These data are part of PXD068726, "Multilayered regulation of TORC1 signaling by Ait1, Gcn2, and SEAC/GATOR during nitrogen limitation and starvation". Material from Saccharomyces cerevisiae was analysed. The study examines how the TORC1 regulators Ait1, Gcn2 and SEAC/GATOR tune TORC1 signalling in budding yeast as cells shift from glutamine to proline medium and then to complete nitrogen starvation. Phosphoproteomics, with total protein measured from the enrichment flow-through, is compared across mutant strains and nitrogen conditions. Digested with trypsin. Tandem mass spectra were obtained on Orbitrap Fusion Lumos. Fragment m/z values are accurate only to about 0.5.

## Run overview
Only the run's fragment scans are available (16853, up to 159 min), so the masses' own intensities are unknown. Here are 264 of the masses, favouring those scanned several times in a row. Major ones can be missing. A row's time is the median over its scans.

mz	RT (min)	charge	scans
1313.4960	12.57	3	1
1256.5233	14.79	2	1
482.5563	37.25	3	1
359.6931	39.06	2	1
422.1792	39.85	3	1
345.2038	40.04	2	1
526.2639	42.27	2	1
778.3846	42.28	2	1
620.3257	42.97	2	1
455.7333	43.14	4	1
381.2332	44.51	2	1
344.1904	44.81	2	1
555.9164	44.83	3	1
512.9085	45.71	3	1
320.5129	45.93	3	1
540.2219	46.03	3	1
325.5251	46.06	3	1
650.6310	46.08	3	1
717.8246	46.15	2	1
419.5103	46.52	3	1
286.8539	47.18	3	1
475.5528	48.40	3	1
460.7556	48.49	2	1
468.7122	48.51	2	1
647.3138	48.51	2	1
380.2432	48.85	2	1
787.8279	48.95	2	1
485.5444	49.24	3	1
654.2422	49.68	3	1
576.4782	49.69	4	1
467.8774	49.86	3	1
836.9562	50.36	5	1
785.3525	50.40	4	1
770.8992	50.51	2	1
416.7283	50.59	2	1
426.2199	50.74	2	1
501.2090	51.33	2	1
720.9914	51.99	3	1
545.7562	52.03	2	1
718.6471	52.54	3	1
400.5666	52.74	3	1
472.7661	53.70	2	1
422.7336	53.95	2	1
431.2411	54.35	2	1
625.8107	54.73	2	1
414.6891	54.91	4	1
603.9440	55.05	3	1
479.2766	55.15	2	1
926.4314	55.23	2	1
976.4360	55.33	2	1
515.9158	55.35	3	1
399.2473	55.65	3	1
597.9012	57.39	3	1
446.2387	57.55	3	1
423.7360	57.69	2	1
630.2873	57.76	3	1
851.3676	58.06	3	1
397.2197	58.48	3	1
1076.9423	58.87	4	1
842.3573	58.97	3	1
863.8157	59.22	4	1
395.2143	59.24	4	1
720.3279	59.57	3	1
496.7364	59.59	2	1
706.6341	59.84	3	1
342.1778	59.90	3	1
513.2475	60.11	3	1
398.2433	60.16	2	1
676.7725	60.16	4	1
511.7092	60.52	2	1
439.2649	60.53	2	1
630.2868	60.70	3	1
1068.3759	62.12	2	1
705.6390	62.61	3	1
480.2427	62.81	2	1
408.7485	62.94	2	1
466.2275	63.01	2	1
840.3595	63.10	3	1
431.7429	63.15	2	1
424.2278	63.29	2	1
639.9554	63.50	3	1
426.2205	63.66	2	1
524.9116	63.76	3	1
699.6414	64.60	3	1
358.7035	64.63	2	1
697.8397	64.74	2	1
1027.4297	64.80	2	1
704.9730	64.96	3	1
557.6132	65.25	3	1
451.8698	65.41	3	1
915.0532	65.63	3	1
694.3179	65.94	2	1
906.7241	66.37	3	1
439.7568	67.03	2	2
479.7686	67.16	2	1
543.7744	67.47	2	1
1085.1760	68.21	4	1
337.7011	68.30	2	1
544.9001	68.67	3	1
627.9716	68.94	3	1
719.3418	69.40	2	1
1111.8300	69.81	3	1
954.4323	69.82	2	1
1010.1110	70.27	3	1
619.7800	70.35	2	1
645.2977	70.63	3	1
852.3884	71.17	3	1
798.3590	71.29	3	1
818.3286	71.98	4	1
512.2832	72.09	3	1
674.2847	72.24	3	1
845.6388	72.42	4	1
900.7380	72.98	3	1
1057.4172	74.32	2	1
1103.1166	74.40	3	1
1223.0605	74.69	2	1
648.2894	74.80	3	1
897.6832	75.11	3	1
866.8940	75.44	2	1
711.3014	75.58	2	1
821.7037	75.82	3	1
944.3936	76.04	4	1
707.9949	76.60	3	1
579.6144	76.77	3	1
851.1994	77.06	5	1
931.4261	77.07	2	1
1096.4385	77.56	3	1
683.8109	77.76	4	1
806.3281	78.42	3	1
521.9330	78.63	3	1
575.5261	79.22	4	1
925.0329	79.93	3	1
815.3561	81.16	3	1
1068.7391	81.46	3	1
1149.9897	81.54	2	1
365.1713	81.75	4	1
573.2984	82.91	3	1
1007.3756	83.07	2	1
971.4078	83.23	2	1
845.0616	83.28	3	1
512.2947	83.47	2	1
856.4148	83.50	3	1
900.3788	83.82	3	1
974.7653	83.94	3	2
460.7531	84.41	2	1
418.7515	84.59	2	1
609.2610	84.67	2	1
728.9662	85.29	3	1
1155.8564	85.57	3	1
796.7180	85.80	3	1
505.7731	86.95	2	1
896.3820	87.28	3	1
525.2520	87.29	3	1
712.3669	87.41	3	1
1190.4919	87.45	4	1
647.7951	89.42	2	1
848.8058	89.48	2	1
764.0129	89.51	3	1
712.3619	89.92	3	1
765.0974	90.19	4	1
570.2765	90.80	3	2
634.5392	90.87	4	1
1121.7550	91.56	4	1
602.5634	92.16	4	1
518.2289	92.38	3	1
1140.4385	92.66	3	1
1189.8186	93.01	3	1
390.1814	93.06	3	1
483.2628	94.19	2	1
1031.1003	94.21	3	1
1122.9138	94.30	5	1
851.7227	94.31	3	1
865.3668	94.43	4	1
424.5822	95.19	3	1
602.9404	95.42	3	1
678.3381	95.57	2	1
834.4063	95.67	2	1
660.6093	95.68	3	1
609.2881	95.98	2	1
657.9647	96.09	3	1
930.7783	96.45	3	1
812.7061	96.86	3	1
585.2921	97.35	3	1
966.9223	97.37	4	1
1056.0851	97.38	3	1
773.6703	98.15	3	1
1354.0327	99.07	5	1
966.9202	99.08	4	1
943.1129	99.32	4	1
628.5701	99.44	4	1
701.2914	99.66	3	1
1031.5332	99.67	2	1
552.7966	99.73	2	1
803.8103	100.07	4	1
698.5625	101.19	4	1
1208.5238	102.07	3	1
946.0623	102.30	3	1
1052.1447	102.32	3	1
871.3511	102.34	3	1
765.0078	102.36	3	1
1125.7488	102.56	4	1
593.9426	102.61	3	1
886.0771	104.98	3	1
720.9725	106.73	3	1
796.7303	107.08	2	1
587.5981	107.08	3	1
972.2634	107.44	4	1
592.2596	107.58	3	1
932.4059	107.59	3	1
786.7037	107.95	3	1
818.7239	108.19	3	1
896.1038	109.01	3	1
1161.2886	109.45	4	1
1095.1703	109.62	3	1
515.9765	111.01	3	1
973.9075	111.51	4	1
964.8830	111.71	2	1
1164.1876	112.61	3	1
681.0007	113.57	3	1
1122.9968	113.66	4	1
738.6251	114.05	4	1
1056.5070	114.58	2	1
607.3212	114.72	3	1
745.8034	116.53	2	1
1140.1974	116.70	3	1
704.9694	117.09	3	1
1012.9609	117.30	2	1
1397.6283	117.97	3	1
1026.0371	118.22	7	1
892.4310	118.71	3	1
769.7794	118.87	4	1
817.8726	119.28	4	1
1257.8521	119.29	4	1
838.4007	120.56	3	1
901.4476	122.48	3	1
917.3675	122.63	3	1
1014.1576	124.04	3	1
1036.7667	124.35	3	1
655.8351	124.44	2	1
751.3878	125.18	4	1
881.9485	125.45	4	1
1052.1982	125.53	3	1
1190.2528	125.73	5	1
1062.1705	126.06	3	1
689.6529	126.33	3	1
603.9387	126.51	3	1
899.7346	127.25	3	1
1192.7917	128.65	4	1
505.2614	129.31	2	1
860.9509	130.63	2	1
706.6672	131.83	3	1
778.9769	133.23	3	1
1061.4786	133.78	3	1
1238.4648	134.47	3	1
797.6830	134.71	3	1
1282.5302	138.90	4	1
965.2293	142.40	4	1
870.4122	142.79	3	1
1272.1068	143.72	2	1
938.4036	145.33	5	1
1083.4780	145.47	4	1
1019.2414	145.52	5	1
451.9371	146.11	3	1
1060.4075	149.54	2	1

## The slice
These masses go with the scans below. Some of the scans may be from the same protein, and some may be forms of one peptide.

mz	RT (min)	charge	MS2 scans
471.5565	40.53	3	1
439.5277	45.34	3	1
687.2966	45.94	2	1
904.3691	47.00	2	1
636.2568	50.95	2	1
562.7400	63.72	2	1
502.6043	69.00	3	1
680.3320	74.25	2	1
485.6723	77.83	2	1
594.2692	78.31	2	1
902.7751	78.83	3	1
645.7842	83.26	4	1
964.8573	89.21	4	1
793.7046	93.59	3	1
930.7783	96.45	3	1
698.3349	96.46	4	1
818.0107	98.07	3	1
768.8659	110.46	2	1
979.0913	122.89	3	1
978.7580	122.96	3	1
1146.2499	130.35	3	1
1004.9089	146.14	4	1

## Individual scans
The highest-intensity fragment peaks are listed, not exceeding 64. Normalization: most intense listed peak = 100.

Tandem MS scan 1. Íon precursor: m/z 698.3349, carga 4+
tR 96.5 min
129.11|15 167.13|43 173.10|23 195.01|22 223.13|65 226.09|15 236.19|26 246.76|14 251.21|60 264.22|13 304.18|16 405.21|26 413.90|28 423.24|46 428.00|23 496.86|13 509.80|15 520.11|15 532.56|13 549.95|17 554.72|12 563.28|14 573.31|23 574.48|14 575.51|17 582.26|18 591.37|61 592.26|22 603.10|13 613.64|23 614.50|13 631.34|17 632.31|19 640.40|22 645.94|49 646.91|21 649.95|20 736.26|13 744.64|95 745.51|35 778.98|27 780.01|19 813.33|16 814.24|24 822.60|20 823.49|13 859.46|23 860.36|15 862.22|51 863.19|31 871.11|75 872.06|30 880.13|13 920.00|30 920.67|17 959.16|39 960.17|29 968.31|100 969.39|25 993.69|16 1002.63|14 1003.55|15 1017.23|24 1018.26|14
Best candidate: HIATPAPS(ph)PPSS(ph)PQLMHLGEGPRPR
Match confidence: strong, 90%
Protein: Factor arrest protein 11 (FAR11, P53917)
Fragment annotation: 582.26 -> y5+ | 509.80 -> y9++ | 744.64 -> y13++ | 496.86 -> y13+++ | 920.00 -> y16++ | 968.31 -> y17++ | 251.21 -> b2+ | 423.24 -> b4+ | 591.37 -> b6+ | 778.98 -> y14-H3PO4++ | 822.60 -> y15-H3PO4++ | 304.18 -> b3-H2O+ | 405.21 -> b4-H2O+ | 573.31 -> b6-H2O+ | 223.13 -> a2+ | 520.11 -> b5+ or b11-H3PO4++ | 575.51 -> y10++ or y15-H2O+++ | 871.11 -> y16-H3PO4++ or y15++ | 592.26 -> b6+ iso1

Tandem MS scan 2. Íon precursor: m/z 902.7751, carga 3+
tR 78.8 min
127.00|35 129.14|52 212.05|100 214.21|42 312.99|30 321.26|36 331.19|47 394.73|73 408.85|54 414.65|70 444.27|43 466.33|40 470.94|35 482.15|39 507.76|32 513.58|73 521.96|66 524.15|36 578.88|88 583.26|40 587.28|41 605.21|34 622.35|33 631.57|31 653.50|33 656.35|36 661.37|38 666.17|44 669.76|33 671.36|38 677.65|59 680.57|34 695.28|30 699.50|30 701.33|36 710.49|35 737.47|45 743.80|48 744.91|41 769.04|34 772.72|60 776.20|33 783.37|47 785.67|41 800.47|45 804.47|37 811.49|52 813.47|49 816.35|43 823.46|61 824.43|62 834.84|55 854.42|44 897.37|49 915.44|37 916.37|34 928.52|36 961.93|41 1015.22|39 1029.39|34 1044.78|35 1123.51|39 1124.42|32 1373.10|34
Best candidate: PNTHTQHVQISEPNPVNTLST(ph)PSK
Match confidence: moderate, 80%
Runners-up: PNTHTQHVQISEPNPVNTLS(ph)TPSK - very weak, 15%
Protein: Laminarase-resistance protein LRE1 (LRE1, P25579)
Fragment annotation under the best match: 331.19 -> y3+ | 813.47 -> y7+ | 1123.51 -> y10+ | 776.20 -> y14++ | 212.05 -> b2+ | 816.35 -> b7+ | 408.85 -> b7++ | 915.44 -> b8+ | 578.88 -> b10++ | 622.35 -> b11++ | 928.52 -> y9-H3PO4+ | 1124.42 -> y10+ iso1

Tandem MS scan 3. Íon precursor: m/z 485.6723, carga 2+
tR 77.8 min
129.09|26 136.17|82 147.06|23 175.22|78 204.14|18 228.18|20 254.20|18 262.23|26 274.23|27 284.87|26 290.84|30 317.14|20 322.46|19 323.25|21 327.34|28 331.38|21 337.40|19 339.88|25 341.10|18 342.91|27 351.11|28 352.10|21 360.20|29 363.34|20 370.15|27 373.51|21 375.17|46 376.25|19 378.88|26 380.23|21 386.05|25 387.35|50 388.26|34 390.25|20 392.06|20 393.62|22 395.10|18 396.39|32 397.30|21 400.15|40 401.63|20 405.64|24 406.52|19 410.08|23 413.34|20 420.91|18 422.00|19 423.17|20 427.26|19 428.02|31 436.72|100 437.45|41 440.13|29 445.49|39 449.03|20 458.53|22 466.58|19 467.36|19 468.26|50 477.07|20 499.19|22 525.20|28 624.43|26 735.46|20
Best candidate: no reliable match

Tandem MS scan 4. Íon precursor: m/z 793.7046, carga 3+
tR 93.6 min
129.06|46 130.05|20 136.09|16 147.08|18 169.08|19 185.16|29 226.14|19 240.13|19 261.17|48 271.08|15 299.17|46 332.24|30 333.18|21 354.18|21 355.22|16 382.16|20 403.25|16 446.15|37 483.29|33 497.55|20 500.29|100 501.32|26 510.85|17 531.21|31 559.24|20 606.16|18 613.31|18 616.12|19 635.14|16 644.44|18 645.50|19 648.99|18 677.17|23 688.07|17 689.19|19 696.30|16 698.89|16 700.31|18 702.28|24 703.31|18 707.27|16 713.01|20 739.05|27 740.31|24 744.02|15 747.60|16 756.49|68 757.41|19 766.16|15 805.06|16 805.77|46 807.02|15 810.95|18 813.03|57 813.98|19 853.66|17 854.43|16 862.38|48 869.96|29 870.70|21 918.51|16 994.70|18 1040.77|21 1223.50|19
Best candidate: LGQM(ox)IISQSRS(ph)NS(ph)TSLPAANK
Match confidence: very weak, 20%
Runners-up: LGQM(ox)IISQS(ph)RSNS(ph)TSLPAANK - very weak, 15%; LGQM(ox)IISQSRS(ph)NST(ph)SLPAANK - very weak, 10%; LGQM(ox)IISQS(ph)RSNST(ph)SLPAANK - very weak, 10%
Protein: Enhancer of mRNA-decapping protein 3 (EDC3, P39998), if the peptide is right
Fragment annotation under the best match: 147.08 -> y1+ | 261.17 -> y2+ | 332.24 -> y3+ | 403.25 -> y4+ | 500.29 -> y5+ | 613.31 -> y6+ | 700.31 -> y7+ | 810.95 -> y14++ | 645.50 -> y17+++ | 756.49 -> y20+++ | 299.17 -> b3+ | 446.15 -> b4+ | 559.24 -> b5+ | 129.06 -> y1-H2O+ | 483.29 -> y5-NH3+ | 862.38 -> y16-H3PO4++ | 918.51 -> y17-H3PO4++ | 644.44 -> a6+ | 501.32 -> y5+ iso1

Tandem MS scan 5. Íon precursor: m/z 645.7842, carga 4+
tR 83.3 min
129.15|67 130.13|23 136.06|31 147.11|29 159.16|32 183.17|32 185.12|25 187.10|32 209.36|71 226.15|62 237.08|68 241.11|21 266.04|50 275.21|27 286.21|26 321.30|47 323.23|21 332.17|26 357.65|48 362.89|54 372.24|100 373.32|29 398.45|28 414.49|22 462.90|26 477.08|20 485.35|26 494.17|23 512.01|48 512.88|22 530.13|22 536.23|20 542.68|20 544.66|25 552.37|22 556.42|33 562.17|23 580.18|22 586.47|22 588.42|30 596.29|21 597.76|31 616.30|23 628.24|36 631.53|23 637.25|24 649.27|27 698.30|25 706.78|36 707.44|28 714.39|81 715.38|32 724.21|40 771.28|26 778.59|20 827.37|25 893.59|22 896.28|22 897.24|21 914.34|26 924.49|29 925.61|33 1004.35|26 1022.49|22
Best candidate: HVIADLEDHES(ph)S(ph)DEEGTALPKK
Match confidence: very strong, 98%
Protein: Vacuolar transporter chaperone 3 complex subunit 3 (VTC3, Q02725)
Fragment annotation: 147.11 -> y1+ | 275.21 -> y2+ | 372.24 -> y3+ | 485.35 -> y4+ | 556.42 -> y5+ | 714.39 -> y7+ | 628.24 -> y11++ | 237.08 -> b2+ | 536.23 -> b5+ | 649.27 -> b6+ | 129.15 -> y1-H2O+ | 332.17 -> b3-H2O+ | 698.30 -> b12-H3PO4++ | 580.18 -> b10++ or b14+++ | 373.32 -> y3+ iso1 | 715.38 -> y7+ iso1

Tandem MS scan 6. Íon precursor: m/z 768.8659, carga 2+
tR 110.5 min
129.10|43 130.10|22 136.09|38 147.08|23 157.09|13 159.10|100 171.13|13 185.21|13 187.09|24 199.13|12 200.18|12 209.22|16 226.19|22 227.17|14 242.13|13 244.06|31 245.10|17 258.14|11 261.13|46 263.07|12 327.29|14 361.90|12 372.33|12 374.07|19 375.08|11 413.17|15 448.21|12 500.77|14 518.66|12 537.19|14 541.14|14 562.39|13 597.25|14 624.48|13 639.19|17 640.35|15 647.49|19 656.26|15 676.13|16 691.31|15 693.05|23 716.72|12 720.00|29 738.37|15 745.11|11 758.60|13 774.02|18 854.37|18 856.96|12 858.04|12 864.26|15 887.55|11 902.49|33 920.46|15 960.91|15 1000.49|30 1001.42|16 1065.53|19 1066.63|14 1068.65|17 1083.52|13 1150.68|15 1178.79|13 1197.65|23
Best candidate: SRT(ph)VDVFDYINK
Match confidence: weak, 60%
Runners-up: S(ph)RTVDVFDYINK - weak, 40%
Protein: Arf guanine nucleotide exchange factor SYT1 (SYT1, Q06836)
Fragment annotation under the best match: 147.08 -> y1+ | 261.13 -> y2+ | 374.07 -> y3+ | 537.19 -> y4+ | 647.49 -> y10++ | 244.06 -> b2+ | 639.19 -> b5+ | 738.37 -> b6+ | 1000.49 -> b8+ | 129.10 -> y1-H2O+ | 541.14 -> b5-H3PO4+ | 902.49 -> b8-H3PO4+ | 1065.53 -> b9-H3PO4+ | 720.00 -> precursor-H3PO4++ | 136.09 -> imm(Y) | 1001.42 -> b8+ iso1 | 1066.63 -> b9-H3PO4+ iso1

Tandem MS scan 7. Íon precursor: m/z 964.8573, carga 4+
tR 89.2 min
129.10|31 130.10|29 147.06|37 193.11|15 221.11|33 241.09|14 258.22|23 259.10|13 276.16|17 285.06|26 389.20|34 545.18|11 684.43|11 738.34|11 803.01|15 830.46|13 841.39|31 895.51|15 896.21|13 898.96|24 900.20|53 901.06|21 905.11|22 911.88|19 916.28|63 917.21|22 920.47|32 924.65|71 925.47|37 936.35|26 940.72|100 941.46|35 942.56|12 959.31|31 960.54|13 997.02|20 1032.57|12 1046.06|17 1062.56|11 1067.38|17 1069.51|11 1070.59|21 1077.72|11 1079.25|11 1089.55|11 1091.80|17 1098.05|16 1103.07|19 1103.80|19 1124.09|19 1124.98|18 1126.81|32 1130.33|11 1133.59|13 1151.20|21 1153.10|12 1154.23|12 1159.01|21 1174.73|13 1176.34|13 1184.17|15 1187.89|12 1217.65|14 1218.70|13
Best candidate: HM(ox)S(ph)GDEDES(ph)GDDREEEEEEEEEEEGRLDLEK
Match confidence: very strong, 99%
Protein: rRNA-processing protein EBP2 (EBP2, P36049)
Fragment annotation: 147.06 -> y1+ | 276.16 -> y2+ | 389.20 -> y3+ | 830.46 -> y7+ | 959.31 -> y8+ | 1217.65 -> y10+ | 738.34 -> y12++ | 841.39 -> y20+++ | 285.06 -> b2+ | 1062.56 -> b17++ | 1126.81 -> b18++ | 129.10 -> y1-H2O+ | 1070.59 -> y9-H2O+ | 1077.72 -> b18-H3PO4++ | 803.01 -> y13++ or y19+++ | 940.72 -> precursor-H3PO4++++ | 1218.70 -> y10+ iso1

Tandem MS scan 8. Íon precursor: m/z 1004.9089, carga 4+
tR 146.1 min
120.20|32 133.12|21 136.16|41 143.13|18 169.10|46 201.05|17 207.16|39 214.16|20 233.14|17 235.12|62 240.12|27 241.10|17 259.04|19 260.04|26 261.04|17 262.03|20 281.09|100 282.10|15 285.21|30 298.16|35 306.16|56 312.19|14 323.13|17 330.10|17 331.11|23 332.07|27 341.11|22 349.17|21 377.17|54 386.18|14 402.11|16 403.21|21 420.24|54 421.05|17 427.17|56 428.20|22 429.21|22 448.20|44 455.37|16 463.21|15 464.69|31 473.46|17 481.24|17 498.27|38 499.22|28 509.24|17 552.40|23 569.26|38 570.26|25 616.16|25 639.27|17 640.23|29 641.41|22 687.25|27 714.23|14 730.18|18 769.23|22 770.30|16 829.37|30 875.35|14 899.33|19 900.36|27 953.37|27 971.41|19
Best candidate: YAAAAPAATSAASGDAAPAEEAAAEEEEES(ph)DDDM(ox)GFGLFD
Match confidence: very weak, 20%
Runners-up: YAAAAPAATSAAS(ph)GDAAPAEEAAAEEEEESDDDM(ox)GFGLFD - very weak, 20%; YAAAAPAAT(ph)SAASGDAAPAEEAAAEEEEESDDDM(ox)GFGLFD - very weak, 10%; YAAAAPAATS(ph)AASGDAAPAEEAAAEEEEESDDDM(ox)GFGLFD - very weak, 10%
Protein: Large ribosomal subunit protein uL10 (RPP0, P05317), if the peptide is right
Fragment annotation under the best match: 281.09 -> y2+ | 235.12 -> b2+ | 306.16 -> b3+ | 377.17 -> b4+ | 448.20 -> b5+ | 687.25 -> b8+ | 875.35 -> b10+ | 899.33 -> y8-H2O+ | 207.16 -> a2+ | 349.17 -> a4+ | 120.20 -> imm(F) | 136.16 -> imm(Y)

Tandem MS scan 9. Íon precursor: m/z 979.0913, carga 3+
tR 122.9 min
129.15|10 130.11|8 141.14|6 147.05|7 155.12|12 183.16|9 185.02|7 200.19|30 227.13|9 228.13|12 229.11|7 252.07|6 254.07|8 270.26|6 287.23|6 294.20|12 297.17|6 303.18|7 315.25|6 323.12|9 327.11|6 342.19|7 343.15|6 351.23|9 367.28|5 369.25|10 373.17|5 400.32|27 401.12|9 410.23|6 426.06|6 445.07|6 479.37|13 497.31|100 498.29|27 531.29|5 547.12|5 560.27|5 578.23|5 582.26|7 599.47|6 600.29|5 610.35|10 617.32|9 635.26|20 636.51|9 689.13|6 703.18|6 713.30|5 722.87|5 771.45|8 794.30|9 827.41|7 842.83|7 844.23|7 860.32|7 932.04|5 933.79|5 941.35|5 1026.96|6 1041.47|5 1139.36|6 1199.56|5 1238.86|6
Best candidate: NISENGNDPYSDDTDSASS(ph)FQLPPGVK selected as M+1
Match confidence: weak, 45%
Runners-up: NISENGNDPYSDDTDSAS(ph)SFQLPPGVK selected as M+1 - very weak, 35%
Protein: Vacuolar transporter chaperone 3 complex subunit 3 (VTC3, Q02725)
Fragment annotation under the best match: 147.05 -> y1+ | 303.18 -> y3+ | 400.32 -> y4+ | 497.31 -> y5+ | 610.35 -> y6+ | 228.13 -> b2+ | 315.25 -> b3+ | 844.23 -> b8+ | 941.35 -> b9+ | 129.15 -> y1-H2O+ | 479.37 -> y5-H2O+ | 1199.56 -> y12-H3PO4+ | 297.17 -> b3-H2O+ | 827.41 -> b8-NH3+ | 200.19 -> a2+ | 287.23 -> a3+ | 498.29 -> y5+ iso1

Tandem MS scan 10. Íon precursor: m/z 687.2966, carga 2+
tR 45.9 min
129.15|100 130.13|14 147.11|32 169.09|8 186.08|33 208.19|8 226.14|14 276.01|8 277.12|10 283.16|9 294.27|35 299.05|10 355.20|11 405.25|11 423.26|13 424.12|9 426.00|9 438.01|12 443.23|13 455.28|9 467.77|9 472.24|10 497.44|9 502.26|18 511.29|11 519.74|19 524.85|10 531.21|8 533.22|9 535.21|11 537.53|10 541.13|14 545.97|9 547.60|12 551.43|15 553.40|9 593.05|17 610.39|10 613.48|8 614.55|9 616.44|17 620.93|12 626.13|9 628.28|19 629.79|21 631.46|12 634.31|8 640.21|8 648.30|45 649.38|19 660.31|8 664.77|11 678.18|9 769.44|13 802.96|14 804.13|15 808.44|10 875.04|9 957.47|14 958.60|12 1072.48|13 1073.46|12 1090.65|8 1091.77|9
Best candidate: GKDGNSS(ph)PQEFK
Match confidence: weak, 55%
Runners-up: GKDGNS(ph)SPQEFK - weak, 40%
Protein: Osmolarity two-component system protein SSK1 (SSK1, Q07084)
Fragment annotation under the best match: 147.11 -> y1+ | 294.27 -> y2+ | 423.26 -> y3+ | 551.43 -> y4+ | 648.30 -> y5+ | 537.53 -> y9++ | 186.08 -> b2+ | 472.24 -> b5+ | 129.15 -> y1-H2O+ | 276.01 -> y2-H2O+ | 277.12 -> y2-NH3+ | 405.25 -> y3-H2O+ | 533.22 -> y4-H2O+ | 1090.65 -> y10-H3PO4+ | 169.09 -> b2-NH3+ | 283.16 -> b3-H2O+ | 455.28 -> b5-NH3+ | 628.28 -> b7-H3PO4+ | 678.18 -> precursor-H2O++ | 649.38 -> y5+ iso1

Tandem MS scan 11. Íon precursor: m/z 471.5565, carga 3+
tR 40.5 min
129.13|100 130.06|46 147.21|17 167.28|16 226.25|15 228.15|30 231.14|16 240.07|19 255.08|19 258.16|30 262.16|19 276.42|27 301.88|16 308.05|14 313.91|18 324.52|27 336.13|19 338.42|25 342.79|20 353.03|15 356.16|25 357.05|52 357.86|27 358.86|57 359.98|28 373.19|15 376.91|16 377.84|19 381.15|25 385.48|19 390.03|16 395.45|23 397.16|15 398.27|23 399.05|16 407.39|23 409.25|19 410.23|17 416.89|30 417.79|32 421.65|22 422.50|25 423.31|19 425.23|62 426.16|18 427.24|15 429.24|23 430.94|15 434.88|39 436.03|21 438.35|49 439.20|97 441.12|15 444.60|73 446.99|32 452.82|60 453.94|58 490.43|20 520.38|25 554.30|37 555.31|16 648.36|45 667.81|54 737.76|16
Best candidate: RAS(ph)QELKDEEK
Match confidence: very strong, 99%
Protein: Osmolarity two-component system protein SSK1 (SSK1, Q07084)
Fragment annotation: 147.21 -> y1+ | 648.36 -> y5+ | 381.15 -> y6++ | 228.15 -> b2+ | 262.16 -> b4++ | 258.16 -> y2-H2O+ | 425.23 -> b4-H3PO4+ | 554.30 -> b5-H3PO4+ | 398.27 -> b7-H3PO4++ | 129.13 -> a1+ or y1-H2O+ | 520.38 -> y4+ or b9-H3PO4++ | 439.20 -> precursor-H3PO4+++ | 426.16 -> b4-H3PO4+ iso1 | 555.31 -> b5-H3PO4+ iso1

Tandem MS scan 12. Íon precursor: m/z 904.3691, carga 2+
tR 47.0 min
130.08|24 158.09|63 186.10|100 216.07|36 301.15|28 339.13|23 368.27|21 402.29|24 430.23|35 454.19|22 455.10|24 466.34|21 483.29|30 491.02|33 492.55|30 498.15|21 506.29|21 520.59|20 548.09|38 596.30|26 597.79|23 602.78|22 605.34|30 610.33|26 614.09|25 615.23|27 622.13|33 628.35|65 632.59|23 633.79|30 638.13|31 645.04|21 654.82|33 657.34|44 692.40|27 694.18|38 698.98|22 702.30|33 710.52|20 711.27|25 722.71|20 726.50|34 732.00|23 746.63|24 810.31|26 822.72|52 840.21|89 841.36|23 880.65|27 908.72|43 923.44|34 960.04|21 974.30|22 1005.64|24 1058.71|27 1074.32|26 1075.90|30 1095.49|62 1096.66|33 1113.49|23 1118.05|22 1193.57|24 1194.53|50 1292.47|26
Best candidate: NADTNVGDT(ph)PDHTQDK
Match confidence: very strong, 98%
Protein: ATP-dependent RNA helicase DOB1 (MTR4, P47047)
Fragment annotation: 491.02 -> y4+ | 628.35 -> y5+ | 840.21 -> y7+ | 1193.57 -> y10+ | 1292.47 -> y11+ | 186.10 -> b2+ | 301.15 -> b3+ | 402.29 -> b4+ | 615.23 -> b6+ | 130.08 -> y1-NH3+ | 923.44 -> y8-H3PO4+ | 1095.49 -> y10-H3PO4+ | 548.09 -> y10-H3PO4++ | 1194.53 -> y11-H3PO4+ | 654.82 -> y12-H3PO4++ | 498.15 -> b5-H2O+ | 158.09 -> a2+ | 610.33 -> y5-H2O+ or b12-H3PO4++ | 841.36 -> y7+ iso1 | 1096.66 -> y10-H3PO4+ iso1

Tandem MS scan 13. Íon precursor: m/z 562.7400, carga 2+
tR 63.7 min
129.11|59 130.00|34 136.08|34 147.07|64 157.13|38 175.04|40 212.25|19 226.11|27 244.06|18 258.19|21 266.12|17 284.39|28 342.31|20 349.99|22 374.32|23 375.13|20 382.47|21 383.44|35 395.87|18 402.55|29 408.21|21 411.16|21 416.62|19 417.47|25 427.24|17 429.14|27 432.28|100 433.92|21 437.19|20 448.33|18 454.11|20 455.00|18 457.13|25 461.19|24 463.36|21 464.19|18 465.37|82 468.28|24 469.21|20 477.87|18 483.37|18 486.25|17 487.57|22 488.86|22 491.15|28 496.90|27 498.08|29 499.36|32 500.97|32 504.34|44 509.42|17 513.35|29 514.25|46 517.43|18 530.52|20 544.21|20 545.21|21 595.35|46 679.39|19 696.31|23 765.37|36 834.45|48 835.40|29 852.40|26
Best candidate: SS(ph)SSTYGSIR
Match confidence: very weak, 35%
Runners-up: S(ph)SSSTYGSIR - very weak, 25%; SSS(ph)STYGSIR - very weak, 20%; SSSS(ph)TYGSIR - very weak, 20%
Protein: Uncharacterized membrane protein YDL180W (YDL180W, Q12301)
Fragment annotation under the best match: 175.04 -> y1+ | 432.28 -> y4+ | 595.35 -> y5+ | 696.31 -> y6+ | 429.14 -> b4+ | 679.39 -> y6-NH3+ | 244.06 -> b3-H3PO4+ | 411.16 -> b4-H2O+ | 157.13 -> b2-H3PO4+ or y1-H2O+ | 852.40 -> b9-H3PO4+ or y8-H2O+ | 136.08 -> imm(Y)

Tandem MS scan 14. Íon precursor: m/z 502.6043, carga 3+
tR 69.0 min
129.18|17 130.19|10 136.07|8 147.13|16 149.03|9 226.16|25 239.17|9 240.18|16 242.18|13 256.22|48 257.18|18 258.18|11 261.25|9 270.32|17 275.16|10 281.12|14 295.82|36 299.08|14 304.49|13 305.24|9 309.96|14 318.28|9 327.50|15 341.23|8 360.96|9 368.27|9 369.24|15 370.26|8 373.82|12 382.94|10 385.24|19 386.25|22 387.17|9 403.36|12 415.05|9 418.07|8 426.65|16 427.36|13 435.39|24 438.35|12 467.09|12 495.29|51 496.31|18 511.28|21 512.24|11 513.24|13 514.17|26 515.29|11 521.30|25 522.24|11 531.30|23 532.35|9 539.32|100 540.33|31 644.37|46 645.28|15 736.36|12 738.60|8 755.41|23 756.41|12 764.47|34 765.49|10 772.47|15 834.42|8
Best candidate: RIVST(ph)PQIQQQK
Match confidence: weak, 60%
Runners-up: RIVS(ph)TPQIQQQK - very weak, 35%
Protein: Vacuolar protein sorting-associated protein 53 (VPS53, P47061)
Fragment annotation under the best match: 147.13 -> y1+ | 275.16 -> y2+ | 403.36 -> y3+ | 531.30 -> y4+ | 644.37 -> y5+ | 772.47 -> y6+ | 435.39 -> y7++ | 136.07 -> b2++ | 369.24 -> b3+ | 385.24 -> y3-H2O+ | 386.25 -> y3-NH3+ | 539.32 -> b5-H3PO4+ | 764.47 -> b7-H3PO4+ | 382.94 -> b7-H3PO4++ | 242.18 -> a2+ | 341.23 -> a3+ | 270.32 -> b5-H3PO4++ or b2+ | 532.35 -> y4+ iso1 | 540.33 -> b5-H3PO4+ iso1 | 645.28 -> y5+ iso1 | 765.49 -> b7-H3PO4+ iso1

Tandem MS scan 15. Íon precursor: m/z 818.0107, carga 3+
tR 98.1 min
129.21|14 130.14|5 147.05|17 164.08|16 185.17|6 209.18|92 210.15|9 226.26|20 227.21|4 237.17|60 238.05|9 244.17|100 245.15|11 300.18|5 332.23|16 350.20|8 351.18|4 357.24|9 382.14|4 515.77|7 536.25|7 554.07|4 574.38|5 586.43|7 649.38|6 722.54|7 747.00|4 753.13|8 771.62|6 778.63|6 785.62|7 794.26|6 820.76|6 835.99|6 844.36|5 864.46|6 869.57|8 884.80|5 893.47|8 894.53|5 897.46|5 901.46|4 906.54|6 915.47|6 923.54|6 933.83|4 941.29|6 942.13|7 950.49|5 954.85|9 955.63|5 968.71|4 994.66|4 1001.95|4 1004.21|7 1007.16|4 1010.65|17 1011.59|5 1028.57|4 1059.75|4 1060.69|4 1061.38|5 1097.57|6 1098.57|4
Relative to scan 5, the neutral mass is about 128.10 Da lighter. The peaks in common include scan 5's b2+, b5+, b6+ and y1+. Moved by the same mass: scan 5's y3+ to 244.17 (y2+ here), y4+ to 357.24 (y3+ here), y7+ to 586.43 (y6+ here).
Best candidate: HVIADLEDHES(ph)S(ph)DEEGTALPK
Match confidence: very strong, 98%
Protein: Vacuolar transporter chaperone 3 complex subunit 3 (VTC3, Q02725)
Fragment annotation: 147.05 -> y1+ | 244.17 -> y2+ | 357.24 -> y3+ | 586.43 -> y6+ | 844.36 -> y8+ | 237.17 -> b2+ | 350.20 -> b3+ | 536.25 -> b5+ | 649.38 -> b6+ | 893.47 -> b8+ | 515.77 -> b9++ | 869.57 -> b14++ | 933.83 -> b15++ | 1028.57 -> y10-H3PO4+ | 332.23 -> b3-H2O+ | 884.80 -> b15-H3PO4++ | 209.18 -> a2+ | 894.53 -> b8+ iso1

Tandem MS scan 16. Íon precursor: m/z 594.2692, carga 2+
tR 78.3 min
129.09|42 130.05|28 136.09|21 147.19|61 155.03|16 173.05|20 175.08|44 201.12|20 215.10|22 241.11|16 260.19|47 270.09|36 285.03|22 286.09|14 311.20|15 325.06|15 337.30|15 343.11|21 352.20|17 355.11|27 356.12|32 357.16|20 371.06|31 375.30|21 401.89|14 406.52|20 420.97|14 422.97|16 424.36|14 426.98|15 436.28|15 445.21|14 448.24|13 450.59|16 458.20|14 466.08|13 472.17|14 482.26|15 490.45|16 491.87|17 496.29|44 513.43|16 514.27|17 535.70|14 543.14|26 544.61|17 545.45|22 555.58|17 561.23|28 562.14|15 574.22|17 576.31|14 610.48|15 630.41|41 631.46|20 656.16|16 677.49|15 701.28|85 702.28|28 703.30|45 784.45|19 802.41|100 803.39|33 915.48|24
Best candidate: SSLTAS(ph)ADDLK
Match confidence: strong, 90%
Runners-up: SSLT(ph)ASADDLK - very weak, 5%
Protein: Vacuolar import and degradation protein 27 (VID27, P40157)
Fragment annotation under the best match: 147.19 -> y1+ | 375.30 -> y3+ | 490.45 -> y4+ | 561.23 -> y5+ | 175.08 -> b2+ | 129.09 -> y1-H2O+ | 630.41 -> y6-H3PO4+ | 701.28 -> y7-H3PO4+ | 802.41 -> y8-H3PO4+ | 915.48 -> y9-H3PO4+ | 270.09 -> b3-H2O+ | 371.06 -> b4-H2O+ | 260.19 -> y2+ or a3+ | 545.45 -> precursor-H3PO4++ | 631.46 -> y6-H3PO4+ iso1 | 702.28 -> y7-H3PO4+ iso1 | 803.39 -> y8-H3PO4+ iso1

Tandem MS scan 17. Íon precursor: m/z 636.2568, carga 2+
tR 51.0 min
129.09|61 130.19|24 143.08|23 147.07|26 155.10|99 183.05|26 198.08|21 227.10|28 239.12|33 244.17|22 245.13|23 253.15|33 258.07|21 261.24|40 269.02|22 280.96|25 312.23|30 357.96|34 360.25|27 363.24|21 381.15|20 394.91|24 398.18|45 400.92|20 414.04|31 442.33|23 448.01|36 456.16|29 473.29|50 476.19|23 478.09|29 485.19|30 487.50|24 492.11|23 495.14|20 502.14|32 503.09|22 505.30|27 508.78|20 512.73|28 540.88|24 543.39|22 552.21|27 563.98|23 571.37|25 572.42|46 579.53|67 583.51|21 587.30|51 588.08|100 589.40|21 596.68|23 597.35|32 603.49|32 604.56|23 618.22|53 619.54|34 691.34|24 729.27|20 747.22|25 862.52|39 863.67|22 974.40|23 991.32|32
Best candidate: S(ph)IEDEGYHNK
Match confidence: very strong, 99%
Protein: Arf guanine nucleotide exchange factor SYT1 (SYT1, Q06836)
Fragment annotation: 147.07 -> y1+ | 261.24 -> y2+ | 398.18 -> y3+ | 618.22 -> y5+ | 747.22 -> y6+ | 862.52 -> y7+ | 991.32 -> y8+ | 280.96 -> b2+ | 129.09 -> y1-H2O+ | 244.17 -> y2-NH3+ | 381.15 -> y3-NH3+ | 729.27 -> y6-H2O+ | 974.40 -> y8-NH3+ | 183.05 -> b2-H3PO4+ | 312.23 -> b3-H3PO4+ | 253.15 -> a2+ | 587.30 -> precursor-H3PO4++ | 863.67 -> y7+ iso1

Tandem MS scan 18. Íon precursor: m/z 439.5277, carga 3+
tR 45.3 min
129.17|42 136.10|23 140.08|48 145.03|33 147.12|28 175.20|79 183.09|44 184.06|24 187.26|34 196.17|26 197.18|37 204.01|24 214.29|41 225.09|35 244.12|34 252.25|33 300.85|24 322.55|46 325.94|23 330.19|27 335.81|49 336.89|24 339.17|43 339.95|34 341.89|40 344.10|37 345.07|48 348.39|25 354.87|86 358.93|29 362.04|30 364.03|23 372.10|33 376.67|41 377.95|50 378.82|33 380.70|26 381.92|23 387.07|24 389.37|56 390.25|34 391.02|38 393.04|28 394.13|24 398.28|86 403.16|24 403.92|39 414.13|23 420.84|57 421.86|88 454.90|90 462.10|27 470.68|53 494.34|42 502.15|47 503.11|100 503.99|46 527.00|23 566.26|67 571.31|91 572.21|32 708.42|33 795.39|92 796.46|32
Best candidate: SGS(ph)PISHMQHR
Match confidence: strong, 90%
Runners-up: S(ph)GSPISHMQHR - very weak, 10%
Protein: Laminarase-resistance protein LRE1 (LRE1, P25579)
Fragment annotation under the best match: 175.20 -> y1+ | 571.31 -> y4+ | 708.42 -> y5+ | 354.87 -> y5++ | 795.39 -> y6+ | 398.28 -> y6++ | 454.90 -> y7++ | 145.03 -> b2+ | 503.11 -> b9++ or y8++ | 572.21 -> y4+ iso1 | 796.46 -> y6+ iso1

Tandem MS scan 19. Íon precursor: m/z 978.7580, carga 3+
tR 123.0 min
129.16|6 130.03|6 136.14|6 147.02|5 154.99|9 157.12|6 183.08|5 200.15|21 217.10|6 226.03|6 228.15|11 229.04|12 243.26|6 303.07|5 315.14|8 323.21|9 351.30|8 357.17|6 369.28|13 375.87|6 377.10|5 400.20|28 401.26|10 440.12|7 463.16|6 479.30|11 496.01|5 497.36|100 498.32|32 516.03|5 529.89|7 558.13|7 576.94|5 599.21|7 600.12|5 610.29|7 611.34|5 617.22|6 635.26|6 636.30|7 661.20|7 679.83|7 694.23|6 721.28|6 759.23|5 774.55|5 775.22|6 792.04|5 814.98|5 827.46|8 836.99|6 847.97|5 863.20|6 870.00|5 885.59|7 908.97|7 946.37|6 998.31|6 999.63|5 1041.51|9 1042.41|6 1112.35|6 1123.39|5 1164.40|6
Best candidate: NISENGNDPYSDDTDSAS(ph)SFQLPPGVK
Match confidence: weak, 45%
Runners-up: NISENGNDPYSDDTDSASS(ph)FQLPPGVK - very weak, 35%; NISENGNDPYSDDTDS(ph)ASSFQLPPGVK - very weak, 10%
Protein: Vacuolar transporter chaperone 3 complex subunit 3 (VTC3, Q02725)
Fragment annotation under the best match: 147.02 -> y1+ | 303.07 -> y3+ | 400.20 -> y4+ | 497.36 -> y5+ | 610.29 -> y6+ | 885.59 -> y8+ | 814.98 -> y15++ | 228.15 -> b2+ | 315.14 -> b3+ | 558.13 -> b5+ | 229.04 -> y2-NH3+ | 479.30 -> y5-H2O+ | 1041.51 -> y10-H3PO4+ | 827.46 -> b8-NH3+ | 200.15 -> a2+ | 136.14 -> imm(Y) | 401.26 -> y4+ iso1 | 498.32 -> y5+ iso1 | 1042.41 -> y10-H3PO4+ iso1

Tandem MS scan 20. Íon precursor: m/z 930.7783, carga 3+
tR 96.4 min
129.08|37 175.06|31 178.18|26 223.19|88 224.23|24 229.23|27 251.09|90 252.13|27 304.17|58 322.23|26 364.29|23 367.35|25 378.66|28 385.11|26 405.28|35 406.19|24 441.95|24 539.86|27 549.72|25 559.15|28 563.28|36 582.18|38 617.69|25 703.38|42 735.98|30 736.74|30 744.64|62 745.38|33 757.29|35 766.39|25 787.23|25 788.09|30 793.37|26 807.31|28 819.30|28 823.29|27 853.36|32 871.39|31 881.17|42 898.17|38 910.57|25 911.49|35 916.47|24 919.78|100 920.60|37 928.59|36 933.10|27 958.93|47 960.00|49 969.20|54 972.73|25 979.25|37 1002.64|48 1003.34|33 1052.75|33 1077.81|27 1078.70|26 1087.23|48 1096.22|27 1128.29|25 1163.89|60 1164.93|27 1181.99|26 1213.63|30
Best candidate: HIAT(ph)PAPS(ph)PPSSPQLMHLGEGPRPR
Match confidence: weak, 40%
Runners-up: HIAT(ph)PAPSPPSS(ph)PQLMHLGEGPRPR - very weak, 25%; HIAT(ph)PAPSPPS(ph)SPQLMHLGEGPRPR - very weak, 10%; HIATPAPS(ph)PPSS(ph)PQLMHLGEGPRPR - very weak, 10%
Protein: Factor arrest protein 11 (FAR11, P53917)
Fragment annotation under the best match: 175.06 -> y1+ | 582.18 -> y5+ | 881.17 -> y8+ | 744.64 -> y13++ | 788.09 -> y14++ | 928.59 -> y17++ | 251.09 -> b2+ | 322.23 -> b3+ | 1181.99 -> b22++ | 223.19 -> a2+ | 385.11 -> b7++ or y7++ | 898.17 -> precursor-H3PO4+++

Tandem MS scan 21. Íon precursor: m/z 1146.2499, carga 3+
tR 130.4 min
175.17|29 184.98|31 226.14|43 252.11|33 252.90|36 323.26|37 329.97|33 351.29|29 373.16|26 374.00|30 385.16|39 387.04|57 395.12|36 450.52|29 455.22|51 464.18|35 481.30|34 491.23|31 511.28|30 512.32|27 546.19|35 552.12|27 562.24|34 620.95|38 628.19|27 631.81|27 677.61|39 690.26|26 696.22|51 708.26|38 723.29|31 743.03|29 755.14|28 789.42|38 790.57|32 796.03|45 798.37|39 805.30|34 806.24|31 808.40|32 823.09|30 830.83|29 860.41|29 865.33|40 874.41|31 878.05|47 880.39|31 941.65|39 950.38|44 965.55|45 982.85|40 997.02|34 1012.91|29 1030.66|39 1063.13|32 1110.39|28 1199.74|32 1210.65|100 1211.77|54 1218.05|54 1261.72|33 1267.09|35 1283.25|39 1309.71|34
Best candidate: QPAAIVNLPPPQAAENC(cam)PSTAPTAVSSTLS(ph)PIR selected as M+1
Match confidence: moderate, 70%
Runners-up: QPAAIVNLPPPQAAENC(cam)PSTAPTAVSS(ph)TLSPIR selected as M+1 - very weak, 5%
Protein: Laminarase-resistance protein LRE1 (LRE1, P25579), if the peptide is right
Fragment annotation under the best match: 175.17 -> y1+ | 385.16 -> y3+ | 552.12 -> y4+ | 1110.39 -> y10+ | 690.26 -> y13++ | 1218.05 -> y23++ | 1267.09 -> y24++ | 226.14 -> b2+ | 481.30 -> b5+ | 941.65 -> y9-H3PO4+ | 1210.65 -> y12-H3PO4+ | 351.29 -> b4-NH3+

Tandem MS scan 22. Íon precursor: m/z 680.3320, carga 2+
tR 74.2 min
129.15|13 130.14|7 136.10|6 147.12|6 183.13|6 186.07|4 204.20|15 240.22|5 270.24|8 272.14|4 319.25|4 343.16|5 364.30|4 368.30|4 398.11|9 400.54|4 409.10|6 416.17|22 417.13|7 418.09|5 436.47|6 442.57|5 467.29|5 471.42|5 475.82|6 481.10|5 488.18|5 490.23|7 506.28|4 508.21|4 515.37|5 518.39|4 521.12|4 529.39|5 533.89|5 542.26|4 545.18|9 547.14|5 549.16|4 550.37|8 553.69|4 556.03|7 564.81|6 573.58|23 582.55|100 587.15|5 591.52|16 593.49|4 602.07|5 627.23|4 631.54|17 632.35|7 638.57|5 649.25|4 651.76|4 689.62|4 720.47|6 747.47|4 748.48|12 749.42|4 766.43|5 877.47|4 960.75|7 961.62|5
Best candidate: RLS(ph)KIS(ph)VPDGK
Match confidence: strong, 95%
Protein: Vacuolar transporter chaperone 3 complex subunit 3 (VTC3, Q02725)
Fragment annotation: 147.12 -> y1+ | 204.20 -> y2+ | 319.25 -> y3+ | 416.17 -> y4+ | 515.37 -> y5+ | 270.24 -> b2+ | 467.29 -> b4-H3PO4+ | 747.47 -> b6-H3PO4+ | 129.15 -> a1+ or y1-H2O+ | 398.11 -> y7++ or y4-H2O+ | 631.54 -> precursor-H3PO4++ | 417.13 -> y4+ iso1

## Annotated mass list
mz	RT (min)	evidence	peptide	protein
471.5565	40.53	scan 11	RAS(ph)QELKDEEK	SSK1
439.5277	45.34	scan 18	SGS(ph)PISHMQHR (site uncertain)	LRE1
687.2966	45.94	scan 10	GKDGNSS(ph)PQEFK (site uncertain)	SSK1
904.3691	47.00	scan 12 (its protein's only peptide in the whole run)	NADTNVGDT(ph)PDHTQDK	MTR4 (rests on one peptide)
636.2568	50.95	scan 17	S(ph)IEDEGYHNK	SYT1
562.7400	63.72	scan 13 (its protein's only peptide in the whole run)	SS(ph)SSTYGSIR (site uncertain)	YDL180W (rests on one peptide)
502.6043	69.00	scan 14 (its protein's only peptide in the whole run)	RIVST(ph)PQIQQQK (site uncertain)	VPS53 (rests on one peptide)
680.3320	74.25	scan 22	RLS(ph)KIS(ph)VPDGK	VTC3
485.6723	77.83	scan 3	not assigned	-
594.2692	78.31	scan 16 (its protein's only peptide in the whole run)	SSLTAS(ph)ADDLK (site uncertain)	VID27 (rests on one peptide)
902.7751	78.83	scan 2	PNTHTQHVQISEPNPVNTLST(ph)PSK (site uncertain)	LRE1
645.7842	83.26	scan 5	HVIADLEDHES(ph)S(ph)DEEGTALPKK	VTC3
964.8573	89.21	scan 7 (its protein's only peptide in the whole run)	HM(ox)S(ph)GDEDES(ph)GDDREEEEEEEEEEEGRLDLEK	EBP2 (rests on one peptide)
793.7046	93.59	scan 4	LGQM(ox)IISQSRS(ph)NS(ph)TSLPAANK (only a guess)	EDC3, if the peptide is right
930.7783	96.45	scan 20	HIAT(ph)PAPS(ph)PPSSPQLMHLGEGPRPR (site uncertain)	FAR11
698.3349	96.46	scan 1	HIATPAPS(ph)PPSS(ph)PQLMHLGEGPRPR	FAR11
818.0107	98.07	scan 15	HVIADLEDHES(ph)S(ph)DEEGTALPK	VTC3
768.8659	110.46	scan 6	SRT(ph)VDVFDYINK (site uncertain)	SYT1
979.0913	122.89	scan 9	NISENGNDPYSDDTDSASS(ph)FQLPPGVK selected as M+1 (site uncertain)	VTC3
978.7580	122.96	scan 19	NISENGNDPYSDDTDSAS(ph)SFQLPPGVK (site uncertain)	VTC3
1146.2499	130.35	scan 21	QPAAIVNLPPPQAAENC(cam)PSTAPTAVSSTLS(ph)PIR selected as M+1 (uncertain)	LRE1, if the peptide is right
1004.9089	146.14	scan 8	YAAAAPAATSAASGDAAPAEEAAAEEEEES(ph)DDDM(ox)GFGLFD (only a guess)	RPP0, if the peptide is right

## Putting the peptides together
- Scans 2 and 18: 2 peptides of Laminarase-resistance protein LRE1 (LRE1, P25579). These scans cover residues 2-25 and 371-381 of its 583 residues. Scan 21 may belong here too.
- Scans 5, 9, 15, 19 and 22: 4 peptides of Vacuolar transporter chaperone 3 complex subunit 3 (VTC3, Q02725). These scans cover residues 587-597, 611-632 and 655-681 of its 835 residues.
- Scans 6 and 17: 2 peptides of Arf guanine nucleotide exchange factor SYT1 (SYT1, Q06836). These scans cover residues 275-286 and 369-378 of its 1226 residues.
- Scans 10 and 11: 2 peptides of Osmolarity two-component system protein SSK1 (SSK1, Q07084). These scans cover residues 345-356 and 366-376 of its 712 residues.